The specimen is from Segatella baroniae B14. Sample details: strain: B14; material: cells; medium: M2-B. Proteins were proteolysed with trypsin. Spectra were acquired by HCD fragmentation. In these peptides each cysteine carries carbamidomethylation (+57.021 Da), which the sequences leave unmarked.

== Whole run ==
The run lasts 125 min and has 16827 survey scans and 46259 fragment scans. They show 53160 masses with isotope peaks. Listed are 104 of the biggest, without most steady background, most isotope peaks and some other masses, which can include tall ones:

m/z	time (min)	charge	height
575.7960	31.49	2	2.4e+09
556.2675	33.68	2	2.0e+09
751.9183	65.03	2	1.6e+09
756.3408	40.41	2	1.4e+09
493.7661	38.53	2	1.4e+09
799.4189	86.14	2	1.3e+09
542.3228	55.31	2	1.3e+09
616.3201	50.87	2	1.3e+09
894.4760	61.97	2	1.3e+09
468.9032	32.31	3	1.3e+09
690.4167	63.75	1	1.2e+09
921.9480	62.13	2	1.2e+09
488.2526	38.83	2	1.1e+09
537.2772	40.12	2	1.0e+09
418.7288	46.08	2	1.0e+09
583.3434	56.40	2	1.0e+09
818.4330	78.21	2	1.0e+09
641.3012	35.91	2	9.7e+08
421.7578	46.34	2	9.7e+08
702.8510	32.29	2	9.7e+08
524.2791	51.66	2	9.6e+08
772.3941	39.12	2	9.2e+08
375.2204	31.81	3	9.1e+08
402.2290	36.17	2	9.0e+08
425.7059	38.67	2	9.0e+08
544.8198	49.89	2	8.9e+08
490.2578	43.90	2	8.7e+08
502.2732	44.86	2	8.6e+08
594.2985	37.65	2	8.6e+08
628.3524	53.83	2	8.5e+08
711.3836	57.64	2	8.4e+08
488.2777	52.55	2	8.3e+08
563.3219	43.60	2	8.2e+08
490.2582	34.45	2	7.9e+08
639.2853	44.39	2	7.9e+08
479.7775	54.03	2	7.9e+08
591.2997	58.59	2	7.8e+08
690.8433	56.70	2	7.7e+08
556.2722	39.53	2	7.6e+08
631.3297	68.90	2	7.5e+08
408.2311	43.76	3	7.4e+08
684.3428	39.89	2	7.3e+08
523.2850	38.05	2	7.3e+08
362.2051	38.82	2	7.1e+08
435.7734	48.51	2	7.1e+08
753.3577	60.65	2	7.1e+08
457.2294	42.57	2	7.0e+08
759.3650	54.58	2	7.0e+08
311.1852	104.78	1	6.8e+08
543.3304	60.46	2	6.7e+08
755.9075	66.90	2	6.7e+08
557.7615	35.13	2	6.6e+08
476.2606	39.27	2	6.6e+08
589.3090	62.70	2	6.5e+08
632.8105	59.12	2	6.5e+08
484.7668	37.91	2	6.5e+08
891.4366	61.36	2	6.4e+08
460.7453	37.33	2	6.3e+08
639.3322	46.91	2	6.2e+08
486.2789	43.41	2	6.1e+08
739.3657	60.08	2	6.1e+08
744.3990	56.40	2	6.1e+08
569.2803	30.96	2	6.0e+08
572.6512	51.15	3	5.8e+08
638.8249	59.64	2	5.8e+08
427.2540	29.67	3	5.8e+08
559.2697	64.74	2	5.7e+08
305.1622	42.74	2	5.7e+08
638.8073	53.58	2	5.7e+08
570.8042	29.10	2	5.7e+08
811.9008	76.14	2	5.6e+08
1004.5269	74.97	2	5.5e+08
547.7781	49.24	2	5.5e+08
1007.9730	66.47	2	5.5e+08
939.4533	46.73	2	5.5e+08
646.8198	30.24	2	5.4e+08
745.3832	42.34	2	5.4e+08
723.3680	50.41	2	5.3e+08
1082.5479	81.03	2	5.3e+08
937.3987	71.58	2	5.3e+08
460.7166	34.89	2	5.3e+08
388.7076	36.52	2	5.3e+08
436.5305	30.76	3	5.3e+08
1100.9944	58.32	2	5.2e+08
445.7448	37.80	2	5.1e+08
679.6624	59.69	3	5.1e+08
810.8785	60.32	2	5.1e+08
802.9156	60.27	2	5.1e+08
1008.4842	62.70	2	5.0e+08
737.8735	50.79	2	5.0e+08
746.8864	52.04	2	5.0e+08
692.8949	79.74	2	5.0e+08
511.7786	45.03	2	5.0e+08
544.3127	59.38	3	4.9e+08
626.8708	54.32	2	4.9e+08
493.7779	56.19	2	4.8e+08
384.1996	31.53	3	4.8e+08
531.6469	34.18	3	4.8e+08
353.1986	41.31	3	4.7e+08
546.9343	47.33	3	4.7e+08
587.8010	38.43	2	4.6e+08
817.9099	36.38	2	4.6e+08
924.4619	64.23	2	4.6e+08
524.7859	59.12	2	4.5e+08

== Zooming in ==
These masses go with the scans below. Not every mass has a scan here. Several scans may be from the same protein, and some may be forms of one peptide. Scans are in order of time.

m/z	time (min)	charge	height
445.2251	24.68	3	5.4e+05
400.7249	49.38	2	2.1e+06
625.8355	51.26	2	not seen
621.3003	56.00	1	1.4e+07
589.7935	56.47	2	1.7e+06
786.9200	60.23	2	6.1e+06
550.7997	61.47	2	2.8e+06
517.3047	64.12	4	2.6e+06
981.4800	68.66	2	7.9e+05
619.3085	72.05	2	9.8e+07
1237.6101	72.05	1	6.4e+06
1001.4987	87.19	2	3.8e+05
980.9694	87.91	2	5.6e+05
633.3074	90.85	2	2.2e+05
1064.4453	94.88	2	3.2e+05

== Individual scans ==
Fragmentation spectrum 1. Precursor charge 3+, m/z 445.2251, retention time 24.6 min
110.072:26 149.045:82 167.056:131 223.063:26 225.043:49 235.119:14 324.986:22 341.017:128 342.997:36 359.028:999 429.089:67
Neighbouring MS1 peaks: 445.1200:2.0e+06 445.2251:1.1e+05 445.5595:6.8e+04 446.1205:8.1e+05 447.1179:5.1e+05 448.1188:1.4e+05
Matched peaks:
* 235.119 = b2+ +HP
* 110.072 = H immonium
Best hit: HPTQDTASHLAR
Posterior probability: 0.60
Alternatives: nothing close
From: Putative lipoprotein (PBR_1426, D8DVY9, Segatella baroniae), if the peptide is right

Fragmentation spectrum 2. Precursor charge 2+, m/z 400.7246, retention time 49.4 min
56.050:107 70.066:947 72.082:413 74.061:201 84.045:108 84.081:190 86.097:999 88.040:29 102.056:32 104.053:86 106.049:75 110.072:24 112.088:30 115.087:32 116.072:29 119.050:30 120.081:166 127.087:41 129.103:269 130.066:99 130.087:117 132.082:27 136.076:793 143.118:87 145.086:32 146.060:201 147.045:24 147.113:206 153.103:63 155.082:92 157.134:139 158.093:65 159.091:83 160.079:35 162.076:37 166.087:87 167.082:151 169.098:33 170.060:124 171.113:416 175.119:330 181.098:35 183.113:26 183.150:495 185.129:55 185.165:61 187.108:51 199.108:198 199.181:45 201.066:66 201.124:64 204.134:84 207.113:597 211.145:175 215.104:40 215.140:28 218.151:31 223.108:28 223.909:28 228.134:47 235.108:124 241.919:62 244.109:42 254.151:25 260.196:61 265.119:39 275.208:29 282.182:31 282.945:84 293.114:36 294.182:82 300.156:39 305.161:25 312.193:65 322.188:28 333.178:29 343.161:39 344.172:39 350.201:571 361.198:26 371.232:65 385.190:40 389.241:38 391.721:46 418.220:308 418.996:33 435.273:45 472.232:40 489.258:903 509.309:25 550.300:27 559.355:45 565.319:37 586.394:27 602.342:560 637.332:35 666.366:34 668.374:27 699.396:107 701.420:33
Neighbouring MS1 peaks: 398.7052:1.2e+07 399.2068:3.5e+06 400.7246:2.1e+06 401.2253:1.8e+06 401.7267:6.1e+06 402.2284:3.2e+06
Matched peaks:
* 175.119 = y1+ +R
* 361.198 = y2+ +W
* 418.220 = y3+ +G
* 489.258 = y4+ +A
* 602.342 = y5+ +L
* 699.396 = y6+ +P
* 350.201 = y6++
* 199.108 = b2+ +TP
* 312.193 = b3+ +L
* 158.093 = y1-NH3+
* 344.172 = y2-NH3+
* 472.232 = y4-NH3+
* 181.098 = b2-H2O+
* 294.182 = b3-H2O+
* 74.061 = a1+
* 171.113 = a2+
* 391.721 = parent-H2O++
* 157.134 = internal LA-CO
* 183.150 = internal PL-CO
* 185.129 = internal LA
* 211.145 = internal PL
* 244.109 = internal GW
* 282.182 = internal PLA
* 70.066 = P immonium
* 86.097 = L/I immonium
* 112.088 = R-NH3 immonium
* 159.091 = W immonium
Best hit: TPLAGWR
Posterior probability: 0.99
Alternatives: nothing close
From: Putative lipoprotein (PBR_1426, D8DVY9, Segatella baroniae)

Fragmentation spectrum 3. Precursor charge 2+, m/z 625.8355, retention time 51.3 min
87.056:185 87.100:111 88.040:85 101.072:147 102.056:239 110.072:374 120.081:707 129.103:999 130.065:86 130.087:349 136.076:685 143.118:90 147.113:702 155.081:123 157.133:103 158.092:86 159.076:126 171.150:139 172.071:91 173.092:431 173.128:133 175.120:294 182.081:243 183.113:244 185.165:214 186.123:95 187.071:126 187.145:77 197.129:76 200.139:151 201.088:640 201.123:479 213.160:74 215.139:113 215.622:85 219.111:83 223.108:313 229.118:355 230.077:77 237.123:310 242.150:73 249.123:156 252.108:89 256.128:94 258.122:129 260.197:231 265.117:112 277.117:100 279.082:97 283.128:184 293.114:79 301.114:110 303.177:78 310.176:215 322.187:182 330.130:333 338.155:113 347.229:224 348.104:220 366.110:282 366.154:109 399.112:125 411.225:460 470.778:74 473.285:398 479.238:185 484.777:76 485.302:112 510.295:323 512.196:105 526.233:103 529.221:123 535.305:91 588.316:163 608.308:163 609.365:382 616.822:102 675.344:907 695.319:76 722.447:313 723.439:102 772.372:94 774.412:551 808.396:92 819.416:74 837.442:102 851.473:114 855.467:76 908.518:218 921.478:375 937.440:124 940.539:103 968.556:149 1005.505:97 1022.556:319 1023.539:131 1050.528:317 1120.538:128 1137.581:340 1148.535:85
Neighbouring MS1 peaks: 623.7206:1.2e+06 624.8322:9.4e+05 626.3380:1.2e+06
Matched peaks:
* 147.113 = y1+ +K
* 310.176 = y2+ +Y
* 411.225 = y3+ +T
* 510.295 = y4+ +V
* 609.365 = y5+ +V
* 722.447 = y6+ +I
* 908.518 = y8+ +GE
* 1022.556 = y9+ +N
* 1137.581 = y10+ +D
* 229.118 = b2+ +ID
* 529.221 = b5+ +NGE
* 129.103 = y1-H2O+
* 130.087 = y1-NH3+
* 512.196 = b5-NH3+
* 201.123 = a2+
* 301.114 = internal NGE
* 87.056 = N immonium
* 88.040 = D immonium
* 102.056 = E immonium
* 136.076 = Y immonium
Best hit: IDNGEIVVTYK
Posterior probability: 0.99
Alternatives: nothing close
From: Putative lipoprotein (PBR_1426, D8DVY9, Segatella baroniae)

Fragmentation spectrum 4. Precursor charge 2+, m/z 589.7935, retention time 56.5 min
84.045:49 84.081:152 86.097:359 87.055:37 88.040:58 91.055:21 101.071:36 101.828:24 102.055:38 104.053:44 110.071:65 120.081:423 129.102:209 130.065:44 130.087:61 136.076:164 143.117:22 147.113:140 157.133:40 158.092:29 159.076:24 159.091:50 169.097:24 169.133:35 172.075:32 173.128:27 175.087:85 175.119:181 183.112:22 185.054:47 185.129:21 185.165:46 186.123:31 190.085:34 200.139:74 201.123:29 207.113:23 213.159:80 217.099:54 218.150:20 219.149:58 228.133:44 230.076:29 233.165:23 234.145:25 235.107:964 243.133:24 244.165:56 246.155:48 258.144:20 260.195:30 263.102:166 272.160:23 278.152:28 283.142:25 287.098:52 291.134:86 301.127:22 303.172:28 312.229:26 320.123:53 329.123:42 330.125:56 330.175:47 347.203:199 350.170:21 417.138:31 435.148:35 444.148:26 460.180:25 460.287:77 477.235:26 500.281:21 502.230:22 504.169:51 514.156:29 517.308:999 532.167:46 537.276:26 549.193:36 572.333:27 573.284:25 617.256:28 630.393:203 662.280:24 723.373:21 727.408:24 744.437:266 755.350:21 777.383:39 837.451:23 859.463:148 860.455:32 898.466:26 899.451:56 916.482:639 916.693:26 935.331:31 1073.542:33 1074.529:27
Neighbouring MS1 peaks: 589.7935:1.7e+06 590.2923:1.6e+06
Matched peaks:
* 175.119 = y1+ +R
* 246.155 = y2+ +A
* 347.203 = y3+ +T
* 460.287 = y4+ +I
* 517.308 = y5+ +G
* 630.393 = y6+ +I
* 744.437 = y7+ +N
* 859.463 = y8+ +D
* 916.482 = y9+ +G
* 263.102 = b2+ +DF
* 320.123 = b3+ +G
* 435.148 = b4+ +D
* 549.193 = b5+ +N
* 662.280 = b6+ +I
* 158.092 = y1-NH3+
* 330.175 = y3-NH3+
* 500.281 = y5-NH3+
* 727.408 = y7-NH3+
* 898.466 = y9-H2O+
* 899.451 = y9-NH3+
* 417.138 = b4-H2O+
* 532.167 = b5-NH3+
* 88.040 = a1+
* 235.107 = a2+
* 200.139 = internal NI-CO
* 228.133 = internal NI
* 230.076 = internal DN
* 272.160 = internal GIT
* 287.098 = internal GDN
* 86.097 = L/I immonium
* 87.055 = N immonium
* 120.081 = F immonium
Best hit: DFGDNIGITAR
Posterior probability: 0.99
Alternatives: nothing close
From: Putative lipoprotein (PBR_1426, D8DVY9, Segatella baroniae)

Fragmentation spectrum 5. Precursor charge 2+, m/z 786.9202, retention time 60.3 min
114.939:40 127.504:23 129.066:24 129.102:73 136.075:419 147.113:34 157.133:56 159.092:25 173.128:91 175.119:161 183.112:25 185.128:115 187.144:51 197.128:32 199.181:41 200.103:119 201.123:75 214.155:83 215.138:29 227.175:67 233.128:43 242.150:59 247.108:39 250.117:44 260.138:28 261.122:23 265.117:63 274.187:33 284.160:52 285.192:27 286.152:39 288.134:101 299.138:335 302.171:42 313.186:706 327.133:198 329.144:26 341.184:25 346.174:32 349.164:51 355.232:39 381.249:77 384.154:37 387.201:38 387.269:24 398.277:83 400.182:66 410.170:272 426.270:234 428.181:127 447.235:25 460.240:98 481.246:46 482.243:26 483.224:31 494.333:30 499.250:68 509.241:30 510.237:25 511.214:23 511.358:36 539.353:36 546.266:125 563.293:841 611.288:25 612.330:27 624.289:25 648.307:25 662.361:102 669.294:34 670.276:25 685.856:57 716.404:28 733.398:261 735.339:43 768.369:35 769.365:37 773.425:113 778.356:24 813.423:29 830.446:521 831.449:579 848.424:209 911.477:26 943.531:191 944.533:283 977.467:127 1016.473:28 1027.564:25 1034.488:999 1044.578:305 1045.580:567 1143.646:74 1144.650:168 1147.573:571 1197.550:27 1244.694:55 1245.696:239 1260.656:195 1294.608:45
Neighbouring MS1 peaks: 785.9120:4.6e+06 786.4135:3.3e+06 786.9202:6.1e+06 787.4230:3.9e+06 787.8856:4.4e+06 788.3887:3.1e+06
Matched peaks:
* 175.119 = y1+ +R
* 563.293 = y4+ +PYQ
* 662.361 = y5+ +V
* 733.398 = y6+ +A
* 848.424 = y7+ +D
* 977.467 = y8+ +E
* 1034.488 = y9+ +G
* 1147.573 = y10+ +L
* 1260.656 = y11+ +I
* 185.128 = b2+ +IA
* 313.186 = b3+ +Q
* 426.270 = b4+ +I
* 539.353 = b5+ +L
* 911.477 = b9+
* 286.152 = y2-NH3+
* 546.266 = y4-NH3+
* 1016.473 = y9-H2O+
* 685.856 = y12-H2O++
* 157.133 = a2+
* 285.192 = a3+
* 398.277 = a4+
* 511.358 = a5+
* 197.128 = internal VP
* 199.181 = internal IL-CO
* 200.103 = internal AQ
* 214.155 = internal QI-CO
* 227.175 = internal IL
* 233.128 = internal PY-CO
* 242.150 = internal QI
* 261.122 = internal PY
* 355.232 = internal QIL
* 136.075 = Y immonium
Best hit: IAQILGEDAVPYQR
Posterior probability: 0.99
Alternatives: nothing close
From: Putative lipoprotein (PBR_1426, D8DVY9, Segatella baroniae)
Probably co-isolated: YYTVTLGGNNTIVR/2 at m/z 785.91, with y2+ 274.187, b2+ 327.133, y3+ 387.269, b3+ 428.181, y6+ 716.404, y7+ 773.425, y8+ 830.446, y9+ 943.531, y10+ 1044.578, y11+ 1143.646, y12+ 1244.694

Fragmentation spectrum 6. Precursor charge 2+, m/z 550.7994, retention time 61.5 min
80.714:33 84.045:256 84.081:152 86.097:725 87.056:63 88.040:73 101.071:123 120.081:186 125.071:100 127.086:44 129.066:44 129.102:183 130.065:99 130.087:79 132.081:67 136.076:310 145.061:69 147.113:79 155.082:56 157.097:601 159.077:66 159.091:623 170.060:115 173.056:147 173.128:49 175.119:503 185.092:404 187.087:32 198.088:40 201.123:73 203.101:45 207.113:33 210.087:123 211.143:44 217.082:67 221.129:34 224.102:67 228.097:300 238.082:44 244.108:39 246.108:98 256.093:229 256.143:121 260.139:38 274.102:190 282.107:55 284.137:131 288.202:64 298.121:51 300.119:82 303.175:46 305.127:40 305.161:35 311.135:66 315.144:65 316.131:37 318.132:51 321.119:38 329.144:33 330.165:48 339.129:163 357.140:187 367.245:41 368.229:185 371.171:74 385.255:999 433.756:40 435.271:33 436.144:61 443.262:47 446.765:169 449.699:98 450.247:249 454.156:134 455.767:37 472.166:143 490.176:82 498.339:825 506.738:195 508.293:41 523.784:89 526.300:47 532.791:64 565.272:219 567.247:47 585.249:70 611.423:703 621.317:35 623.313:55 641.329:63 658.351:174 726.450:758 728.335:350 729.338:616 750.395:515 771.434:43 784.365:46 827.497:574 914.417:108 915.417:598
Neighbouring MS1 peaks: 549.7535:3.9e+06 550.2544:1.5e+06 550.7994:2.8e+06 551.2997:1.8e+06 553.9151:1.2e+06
Matched peaks:
* 175.119 = y1+ +R
* 288.202 = y2+ +L
* 385.255 = y3+ +P
* 498.339 = y4+ +L
* 611.423 = y5+ +I
* 726.450 = y6+ +D
* 827.497 = y7+ +T
* 173.056 = b2+ +DG
* 274.102 = b3+ +T
* 490.176 = b5+ +TD
* 367.245 = y3-H2O+
* 368.229 = y3-NH3+
* 455.767 = y8-H2O++
* 256.093 = b3-H2O+
* 357.140 = b4-H2O+
* 472.166 = b5-H2O+
* 585.249 = b6-H2O+
* 88.040 = a1+
* 145.061 = a2+
* 246.108 = a3+
* 300.119 = internal TTD-H2O
* 318.132 = internal TTD
* 330.165 = internal TDI
* 86.097 = L/I immonium
Best hit: DGTTDILPLR
Posterior probability: 0.99
Alternatives: nothing close
From: Putative lipoprotein (PBR_1426, D8DVY9, Segatella baroniae)

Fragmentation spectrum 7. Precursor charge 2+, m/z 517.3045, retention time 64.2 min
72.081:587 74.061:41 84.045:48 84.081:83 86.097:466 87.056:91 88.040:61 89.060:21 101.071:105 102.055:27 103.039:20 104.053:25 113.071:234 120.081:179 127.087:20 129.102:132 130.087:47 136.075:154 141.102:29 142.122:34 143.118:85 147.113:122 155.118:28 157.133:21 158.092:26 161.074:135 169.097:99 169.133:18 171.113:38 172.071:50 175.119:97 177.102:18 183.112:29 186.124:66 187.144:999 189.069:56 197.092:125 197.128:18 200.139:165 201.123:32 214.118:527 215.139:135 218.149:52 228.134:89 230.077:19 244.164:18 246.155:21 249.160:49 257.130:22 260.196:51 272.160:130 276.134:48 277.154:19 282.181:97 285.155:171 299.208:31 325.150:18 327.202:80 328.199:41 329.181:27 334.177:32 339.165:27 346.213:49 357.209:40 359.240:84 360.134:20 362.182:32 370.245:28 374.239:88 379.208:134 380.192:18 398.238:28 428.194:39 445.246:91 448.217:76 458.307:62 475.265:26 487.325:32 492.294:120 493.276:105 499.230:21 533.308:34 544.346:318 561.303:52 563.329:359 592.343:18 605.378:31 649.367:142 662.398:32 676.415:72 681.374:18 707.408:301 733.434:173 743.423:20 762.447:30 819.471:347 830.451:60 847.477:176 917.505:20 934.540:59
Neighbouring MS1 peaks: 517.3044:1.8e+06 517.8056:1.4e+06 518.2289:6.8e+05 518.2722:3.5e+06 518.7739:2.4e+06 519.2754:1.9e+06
Matched peaks:
* 147.113 = y1+ +K
* 218.149 = y2+ +A
* 493.276 = y4+ +FQ
* 592.343 = y5+ +V
* 649.367 = y6+ +G
* 762.447 = y7+ +L
* 819.471 = y8+ +G
* 215.139 = b2+ +TI
* 272.160 = b3+ +G
* 129.102 = y1-H2O+
* 130.087 = y1-NH3+
* 200.139 = y2-H2O+
* 201.123 = y2-NH3+
* 328.199 = y3-H2O+
* 329.181 = y3-NH3+
* 475.265 = y4-H2O+
* 197.128 = b2-H2O+
* 74.061 = a1+
* 187.144 = a2+
* 244.164 = a3+
* 228.134 = internal GLG
* 327.202 = internal GLGV
* 72.081 = V immonium
* 84.045 = Q-NH3 immonium
* 84.081 = K-NH3 immonium
* 86.097 = L/I immonium
* 101.071 = Q immonium
* 120.081 = F immonium
Best hit: TIGLGVFQAK
Posterior probability: 0.99
Alternatives: nothing close
From: Putative lipoprotein (PBR_1426, D8DVY9, Segatella baroniae)
Probably co-isolated: GMNGLALGFR/2 at m/z 518.27, with y1+ 175.119, b2+ 189.069, b4+ 360.134, y3+ 379.208, y4+ 492.294, y5+ 563.329, y6+ 676.415, y7+ 733.434, y8+ 847.477

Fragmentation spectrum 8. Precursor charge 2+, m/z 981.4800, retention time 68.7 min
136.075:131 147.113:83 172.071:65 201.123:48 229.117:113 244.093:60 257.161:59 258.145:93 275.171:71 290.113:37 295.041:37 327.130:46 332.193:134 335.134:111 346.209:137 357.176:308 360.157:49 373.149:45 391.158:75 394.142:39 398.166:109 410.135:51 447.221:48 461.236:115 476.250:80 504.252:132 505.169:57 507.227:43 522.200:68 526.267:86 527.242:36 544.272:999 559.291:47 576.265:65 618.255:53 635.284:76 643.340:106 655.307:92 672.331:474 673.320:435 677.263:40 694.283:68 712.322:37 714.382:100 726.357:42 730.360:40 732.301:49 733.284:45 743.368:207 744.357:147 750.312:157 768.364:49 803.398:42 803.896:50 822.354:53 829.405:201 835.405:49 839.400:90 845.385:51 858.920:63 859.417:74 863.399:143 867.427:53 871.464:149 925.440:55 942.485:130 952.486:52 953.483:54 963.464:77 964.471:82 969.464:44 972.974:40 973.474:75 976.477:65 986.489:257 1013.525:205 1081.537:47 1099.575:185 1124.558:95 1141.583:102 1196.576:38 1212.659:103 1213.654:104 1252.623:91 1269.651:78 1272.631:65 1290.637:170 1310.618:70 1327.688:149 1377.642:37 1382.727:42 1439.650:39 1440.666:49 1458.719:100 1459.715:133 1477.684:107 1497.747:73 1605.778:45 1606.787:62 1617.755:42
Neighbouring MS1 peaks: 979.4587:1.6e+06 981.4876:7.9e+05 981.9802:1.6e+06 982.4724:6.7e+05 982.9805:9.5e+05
Matched peaks:
* 147.113 = y1+ +K
* 275.171 = y2+ +Q
* 346.209 = y3+ +A
* 461.236 = y4+ +D
* 672.331 = y6+ +PN
* 743.368 = y7+ +A
* 871.464 = y8+ +K
* 986.489 = y9+ +D
* 1099.575 = y10+ +I
* 1212.659 = y11+ +L
* 1327.688 = y12+ +D
* 1458.719 = y13+ +M
* 1605.778 = y14+ +F
* 803.398 = y14++
* 867.427 = y15++ +Q
* 229.117 = b2+ +LD
* 357.176 = b3+ +Q
* 504.252 = b4+ +F
* 635.284 = b5+ +M
* 750.312 = b6+ +D
* 863.399 = b7+ +L
* 976.477 = b8+ +I
* 1290.637 = b11+ +DKA
* 257.161 = y2-H2O+
* 258.145 = y2-NH3+
* 655.307 = y6-NH3+
* 969.464 = y9-NH3+
* 858.920 = y15-NH3++
* 618.255 = b5-NH3+
* 732.301 = b6-H2O+
* 733.284 = b6-NH3+
* 845.385 = b7-H2O+
* 1272.631 = b11-H2O+
* 835.405 = b15-H2O++
* 201.123 = a2+
* 476.250 = a4+
* 972.974 = parent-NH3++
* 327.130 = internal PND
* 360.157 = internal MDL
* 391.158 = internal DQF
* 394.142 = internal FMD
* 398.166 = internal APND
* 507.227 = internal FMDL
* 522.200 = internal DQFM
* 803.896 = y14++ M+1
* 859.417 = y15-NH3++ M+1
* 973.474 = parent-NH3++ M+1
* 1213.654 = y11+ M+1
* 1459.715 = y13+ M+1
* 1606.787 = y14+ M+1
Best hit: LDQFMDLIDKAPNDAQK
Posterior probability: 0.99
Alternatives: nothing close
From: OmpA family protein (PBR_0350, D8DY01, Segatella baroniae)
Probably co-isolated: GNYMDLQQAIDAVPDGQK/2 at m/z 981.97, with b2+ 172.071, y3+ 332.193, b3+ 335.134, y4+ 447.221, y5+ 544.272, y6+ 643.340, b6+ 694.283, y7+ 714.382, y8+ 829.405, y9+ 942.485, y10+ 1013.525, y11+ 1141.583, y12+ 1269.651, y13+ 1382.727, y14+ 1497.747

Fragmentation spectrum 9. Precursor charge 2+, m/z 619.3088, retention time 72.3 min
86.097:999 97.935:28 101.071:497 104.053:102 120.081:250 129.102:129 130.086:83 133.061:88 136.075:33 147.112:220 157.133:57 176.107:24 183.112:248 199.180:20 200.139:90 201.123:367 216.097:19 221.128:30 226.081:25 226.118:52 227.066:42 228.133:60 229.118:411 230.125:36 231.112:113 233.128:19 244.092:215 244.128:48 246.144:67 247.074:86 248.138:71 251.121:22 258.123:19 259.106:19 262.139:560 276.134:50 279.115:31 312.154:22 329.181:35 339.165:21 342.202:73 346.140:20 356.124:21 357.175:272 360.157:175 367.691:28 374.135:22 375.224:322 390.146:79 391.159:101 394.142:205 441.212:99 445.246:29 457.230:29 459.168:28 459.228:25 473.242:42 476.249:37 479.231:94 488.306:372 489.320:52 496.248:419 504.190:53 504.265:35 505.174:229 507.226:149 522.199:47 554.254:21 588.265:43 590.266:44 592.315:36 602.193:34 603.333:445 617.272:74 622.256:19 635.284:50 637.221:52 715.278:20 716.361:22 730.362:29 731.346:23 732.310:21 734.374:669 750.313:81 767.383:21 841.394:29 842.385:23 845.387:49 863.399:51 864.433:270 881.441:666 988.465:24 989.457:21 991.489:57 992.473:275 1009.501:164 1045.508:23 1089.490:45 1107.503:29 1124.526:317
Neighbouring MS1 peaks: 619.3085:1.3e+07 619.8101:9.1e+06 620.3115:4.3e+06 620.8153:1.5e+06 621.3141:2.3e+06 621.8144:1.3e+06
Against scan 8, this peptide measures about 724.34 Da lighter. Recurring here: that scan's b2+, b3+, b5+, b6+, b7+ and y1+. Moved by the same mass: scan 8's y9+ to 262.139 (y2+ here), y10+ to 375.224 (y3+ here), y11+ to 488.306 (y4+ here), y12+ to 603.333 (y5+ here), y13+ to 734.374 (y6+ here).
Matched peaks:
* 147.112 = y1+ +K
* 262.139 = y2+ +D
* 375.224 = y3+ +I
* 488.306 = y4+ +L
* 603.333 = y5+ +D
* 734.374 = y6+ +M
* 367.691 = y6++
* 881.441 = y7+ +F
* 1009.501 = y8+ +Q
* 1124.526 = y9+ +D
* 229.118 = b2+ +LD
* 357.175 = b3+ +Q
* 635.284 = b5+ +FM
* 750.313 = b6+ +D
* 863.399 = b7+ +L
* 129.102 = y1-H2O+
* 130.086 = y1-NH3+
* 244.128 = y2-H2O+
* 716.361 = y6-H2O+
* 991.489 = y8-H2O+
* 992.473 = y8-NH3+
* 496.248 = y8-H2O++
* 1107.503 = y9-NH3+
* 554.254 = y9-NH3++
* 339.165 = b3-H2O+
* 617.272 = b5-H2O+
* 845.387 = b7-H2O+
* 201.123 = a2+
* 329.181 = a3+
* 216.097 = internal DQ-CO
* 244.092 = internal DQ
* 247.074 = internal MD
* 248.138 = internal QF-CO
* 251.121 = internal FM-CO
* 276.134 = internal QF
* 279.115 = internal FM
* 342.202 = internal DLI
* 360.157 = internal MDL
* 391.159 = internal DQF
* 394.142 = internal FMD
* 457.230 = internal DLID
* 473.242 = internal MDLI
* 507.226 = internal FMDL
* 522.199 = internal DQFM
* 86.097 = L/I immonium
* 101.071 = Q immonium
* 104.053 = M immonium
* 120.081 = F immonium
Best hit: LDQFMDLIDK
Posterior probability: 0.99
Alternatives: nothing close
From: OmpA family protein (PBR_0350, D8DY01, Segatella baroniae)

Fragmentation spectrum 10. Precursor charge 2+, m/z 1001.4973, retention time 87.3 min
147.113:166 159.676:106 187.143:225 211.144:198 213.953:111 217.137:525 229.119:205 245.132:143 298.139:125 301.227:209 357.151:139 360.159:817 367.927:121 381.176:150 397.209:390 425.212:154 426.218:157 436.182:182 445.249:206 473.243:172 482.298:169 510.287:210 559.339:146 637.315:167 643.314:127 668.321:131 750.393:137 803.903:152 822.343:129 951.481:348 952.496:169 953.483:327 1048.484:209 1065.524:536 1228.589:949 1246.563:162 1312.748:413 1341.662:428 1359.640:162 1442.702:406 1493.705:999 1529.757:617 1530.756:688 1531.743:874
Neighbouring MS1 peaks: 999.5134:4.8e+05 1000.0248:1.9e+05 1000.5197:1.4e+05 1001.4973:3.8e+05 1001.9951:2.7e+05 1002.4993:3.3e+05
Matched peaks:
* 147.113 = y1+ +K
* 637.315 = y5+
* 750.393 = y6+ +I
* 951.481 = y8+ +SN
* 1065.524 = y9+ +N
* 1228.589 = y10+ +Y
* 1341.662 = y11+ +L
* 1442.702 = y12+ +T
* 1529.757 = y13+ +S
* 245.132 = b2+ +MI
* 360.159 = b3+ +D
* 473.243 = b4+ +L
* 1048.484 = y9-NH3+
* 643.314 = b6-H2O+
* 217.137 = a2+
* 445.249 = a4+
* 229.119 = internal ID
* 1530.756 = y13+ M+1
Best hit: MIDLSTLYNSNIDDIFK
Posterior probability: 0.99
Alternatives: nothing close
From: Putative lipoprotein (PBR_1426, D8DVY9, Segatella baroniae)

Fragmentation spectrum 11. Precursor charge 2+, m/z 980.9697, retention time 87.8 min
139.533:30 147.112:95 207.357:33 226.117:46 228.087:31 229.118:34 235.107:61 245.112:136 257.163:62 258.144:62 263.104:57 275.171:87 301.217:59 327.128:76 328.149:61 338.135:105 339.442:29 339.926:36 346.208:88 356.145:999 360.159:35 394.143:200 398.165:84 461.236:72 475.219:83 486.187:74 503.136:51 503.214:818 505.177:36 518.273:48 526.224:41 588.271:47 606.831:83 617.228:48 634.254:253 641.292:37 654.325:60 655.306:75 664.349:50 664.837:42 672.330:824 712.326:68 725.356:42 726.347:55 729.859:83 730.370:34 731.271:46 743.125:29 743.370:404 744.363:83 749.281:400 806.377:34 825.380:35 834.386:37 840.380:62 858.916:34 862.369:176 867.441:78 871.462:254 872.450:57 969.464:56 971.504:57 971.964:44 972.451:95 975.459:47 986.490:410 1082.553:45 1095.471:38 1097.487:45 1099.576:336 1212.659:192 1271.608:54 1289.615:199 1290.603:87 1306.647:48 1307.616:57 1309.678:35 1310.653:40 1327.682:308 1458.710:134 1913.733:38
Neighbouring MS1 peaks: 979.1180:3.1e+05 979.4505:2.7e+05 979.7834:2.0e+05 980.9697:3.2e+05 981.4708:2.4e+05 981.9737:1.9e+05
Compared with scan 8, the neutral mass is about 1.02 Da lighter. Shared peaks include scan 8's y4+, y6+, y7+, y8+, y9+, y10+, y11+ and y12+. Shifted by that mass: scan 8's b5+ to 634.254, b6+ to 749.281, b7+ to 862.369, b8+ to 975.459, b11+ to 1289.615.
Matched peaks:
* 147.112 = y1+ +K
* 275.171 = y2+ +Q
* 346.208 = y3+ +A
* 461.236 = y4+ +D
* 672.330 = y6+ +PN
* 743.370 = y7+ +A
* 871.462 = y8+ +K
* 986.490 = y9+ +D
* 1099.576 = y10+ +I
* 1212.659 = y11+ +L
* 606.831 = y11++
* 1327.682 = y12+ +D
* 664.349 = y12++
* 229.118 = b2+ +LD
* 634.254 = b5+ +Q(-nh3)FM(ox)
* 749.281 = b6+ +D
* 862.369 = b7+ +L
* 975.459 = b8+ +I
* 1289.615 = b11+ +DKA
* 257.163 = y2-H2O+
* 258.144 = y2-NH3+
* 654.325 = y6-H2O+
* 655.306 = y6-NH3+
* 725.356 = y7-H2O+
* 726.347 = y7-NH3+
* 969.464 = y9-NH3+
* 1082.553 = y10-NH3+
* 1309.678 = y12-H2O+
* 1310.653 = y12-NH3+
* 617.228 = b5-NH3+
* 731.271 = b6-H2O+
* 1271.608 = b11-H2O+
* 971.964 = parent-H2O++
* 972.451 = parent-NH3++
* 327.128 = internal PND
* 398.165 = internal APND
* 526.224 = internal PNDAQ
Best hit: LDQ(-nh3)FM(ox)DLIDKAPNDAQK
Posterior probability: 0.75
Alternatives: nothing close
From: OmpA family protein (PBR_0350, D8DY01, Segatella baroniae), if the peptide is right

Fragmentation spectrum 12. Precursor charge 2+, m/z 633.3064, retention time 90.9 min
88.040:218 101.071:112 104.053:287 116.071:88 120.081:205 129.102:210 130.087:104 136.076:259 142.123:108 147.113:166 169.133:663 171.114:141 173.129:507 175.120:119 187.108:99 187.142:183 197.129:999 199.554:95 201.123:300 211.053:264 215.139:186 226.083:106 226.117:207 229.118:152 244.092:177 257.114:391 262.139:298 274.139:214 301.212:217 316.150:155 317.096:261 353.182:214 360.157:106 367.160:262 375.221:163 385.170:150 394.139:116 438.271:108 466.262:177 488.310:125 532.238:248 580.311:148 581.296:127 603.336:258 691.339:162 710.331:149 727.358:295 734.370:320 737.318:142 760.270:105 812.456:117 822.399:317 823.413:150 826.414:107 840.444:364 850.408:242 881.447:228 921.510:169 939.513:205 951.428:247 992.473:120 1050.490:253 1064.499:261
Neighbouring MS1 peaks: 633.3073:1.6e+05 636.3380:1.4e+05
Compared with scan 9, the neutral mass is about 28.00 Da heavier. The peaks in common include that scan's y1+, y2+, y3+, y4+, y5+, y6+ and y7+. Moved by the same mass: scan 9's b2+ to 257.114, b3+ to 385.170.
Matched peaks:
* 147.113 = y1+ +K
* 262.139 = y2+ +D
* 375.221 = y3+ +I
* 488.310 = y4+ +L
* 603.336 = y5+ +D
* 734.370 = y6+ +M
* 881.447 = y7+ +F
* 257.114 = b2+ +(fo)-LD
* 385.170 = b3+ +Q
* 532.238 = b4+ +F
* 129.102 = y1-H2O+
* 130.087 = y1-NH3+
* 992.473 = y8-NH3+
* 367.160 = b3-H2O+
* 229.118 = a2+
* 360.157 = internal MDL
* 88.040 = D immonium
* 101.071 = Q immonium
* 104.053 = M immonium
* 120.081 = F immonium
Best hit: (fo)-LDQFMDLIDK
Posterior probability: 0.85
Alternatives: nothing close
From: OmpA family protein (PBR_0350, D8DY01, Segatella baroniae)

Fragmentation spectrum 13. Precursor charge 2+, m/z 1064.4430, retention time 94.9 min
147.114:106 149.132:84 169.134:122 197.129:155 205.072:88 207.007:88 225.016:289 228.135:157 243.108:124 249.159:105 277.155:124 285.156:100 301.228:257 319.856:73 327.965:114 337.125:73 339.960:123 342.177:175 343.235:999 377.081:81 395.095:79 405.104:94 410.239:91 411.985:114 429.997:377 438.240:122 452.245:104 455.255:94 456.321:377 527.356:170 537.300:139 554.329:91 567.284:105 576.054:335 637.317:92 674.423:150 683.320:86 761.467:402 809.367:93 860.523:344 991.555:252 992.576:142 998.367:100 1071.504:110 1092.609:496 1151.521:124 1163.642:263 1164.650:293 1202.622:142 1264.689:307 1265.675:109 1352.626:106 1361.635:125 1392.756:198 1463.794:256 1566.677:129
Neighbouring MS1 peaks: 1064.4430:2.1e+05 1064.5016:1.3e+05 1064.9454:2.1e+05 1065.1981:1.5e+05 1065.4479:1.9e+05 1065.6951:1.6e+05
Matched peaks: no ion series assigned
Best hit: none found

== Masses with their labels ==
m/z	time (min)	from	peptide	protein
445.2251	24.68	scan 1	HPTQDTASHLAR (uncertain)	Putative lipoprotein (D8DVY9), if the peptide is right
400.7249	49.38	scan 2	TPLAGWR	Putative lipoprotein (D8DVY9)
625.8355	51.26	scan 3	IDNGEIVVTYK	Putative lipoprotein (D8DVY9)
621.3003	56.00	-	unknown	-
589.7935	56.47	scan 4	DFGDNIGITAR	Putative lipoprotein (D8DVY9)
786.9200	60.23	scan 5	IAQILGEDAVPYQR	Putative lipoprotein (D8DVY9)
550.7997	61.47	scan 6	DGTTDILPLR	Putative lipoprotein (D8DVY9)
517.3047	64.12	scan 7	TIGLGVFQAK	Putative lipoprotein (D8DVY9)
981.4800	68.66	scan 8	LDQFMDLIDKAPNDAQK	OmpA family protein (D8DY01)
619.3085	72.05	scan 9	LDQFMDLIDK	OmpA family protein (D8DY01)
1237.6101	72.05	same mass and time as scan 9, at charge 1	LDQFMDLIDK	OmpA family protein (D8DY01)
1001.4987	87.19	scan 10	MIDLSTLYNSNIDDIFK	Putative lipoprotein (D8DVY9)
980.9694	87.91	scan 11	LDQ(-nh3)FM(ox)DLIDKAPNDAQK (uncertain)	OmpA family protein (D8DY01), if the peptide is right
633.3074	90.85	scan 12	(fo)-LDQFMDLIDK	OmpA family protein (D8DY01)
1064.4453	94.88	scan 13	unknown	-

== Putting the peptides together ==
- Scans 2, 3, 4, 5, 6, 7 and 10: 7 peptides of Putative lipoprotein (PBR_1426, D8DVY9, Segatella baroniae). These scans cover residues 291-297, 456-469, 633-643, 771-787, 840-849 and 905-925 of its 1024 residues. Scan 1 may belong here too.
- Scans 8, 9 and 12: 2 peptides of OmpA family protein (PBR_0350, D8DY01, Segatella baroniae). These scans cover residues 270-286 of its 286 residues. Scan 11 may belong here too.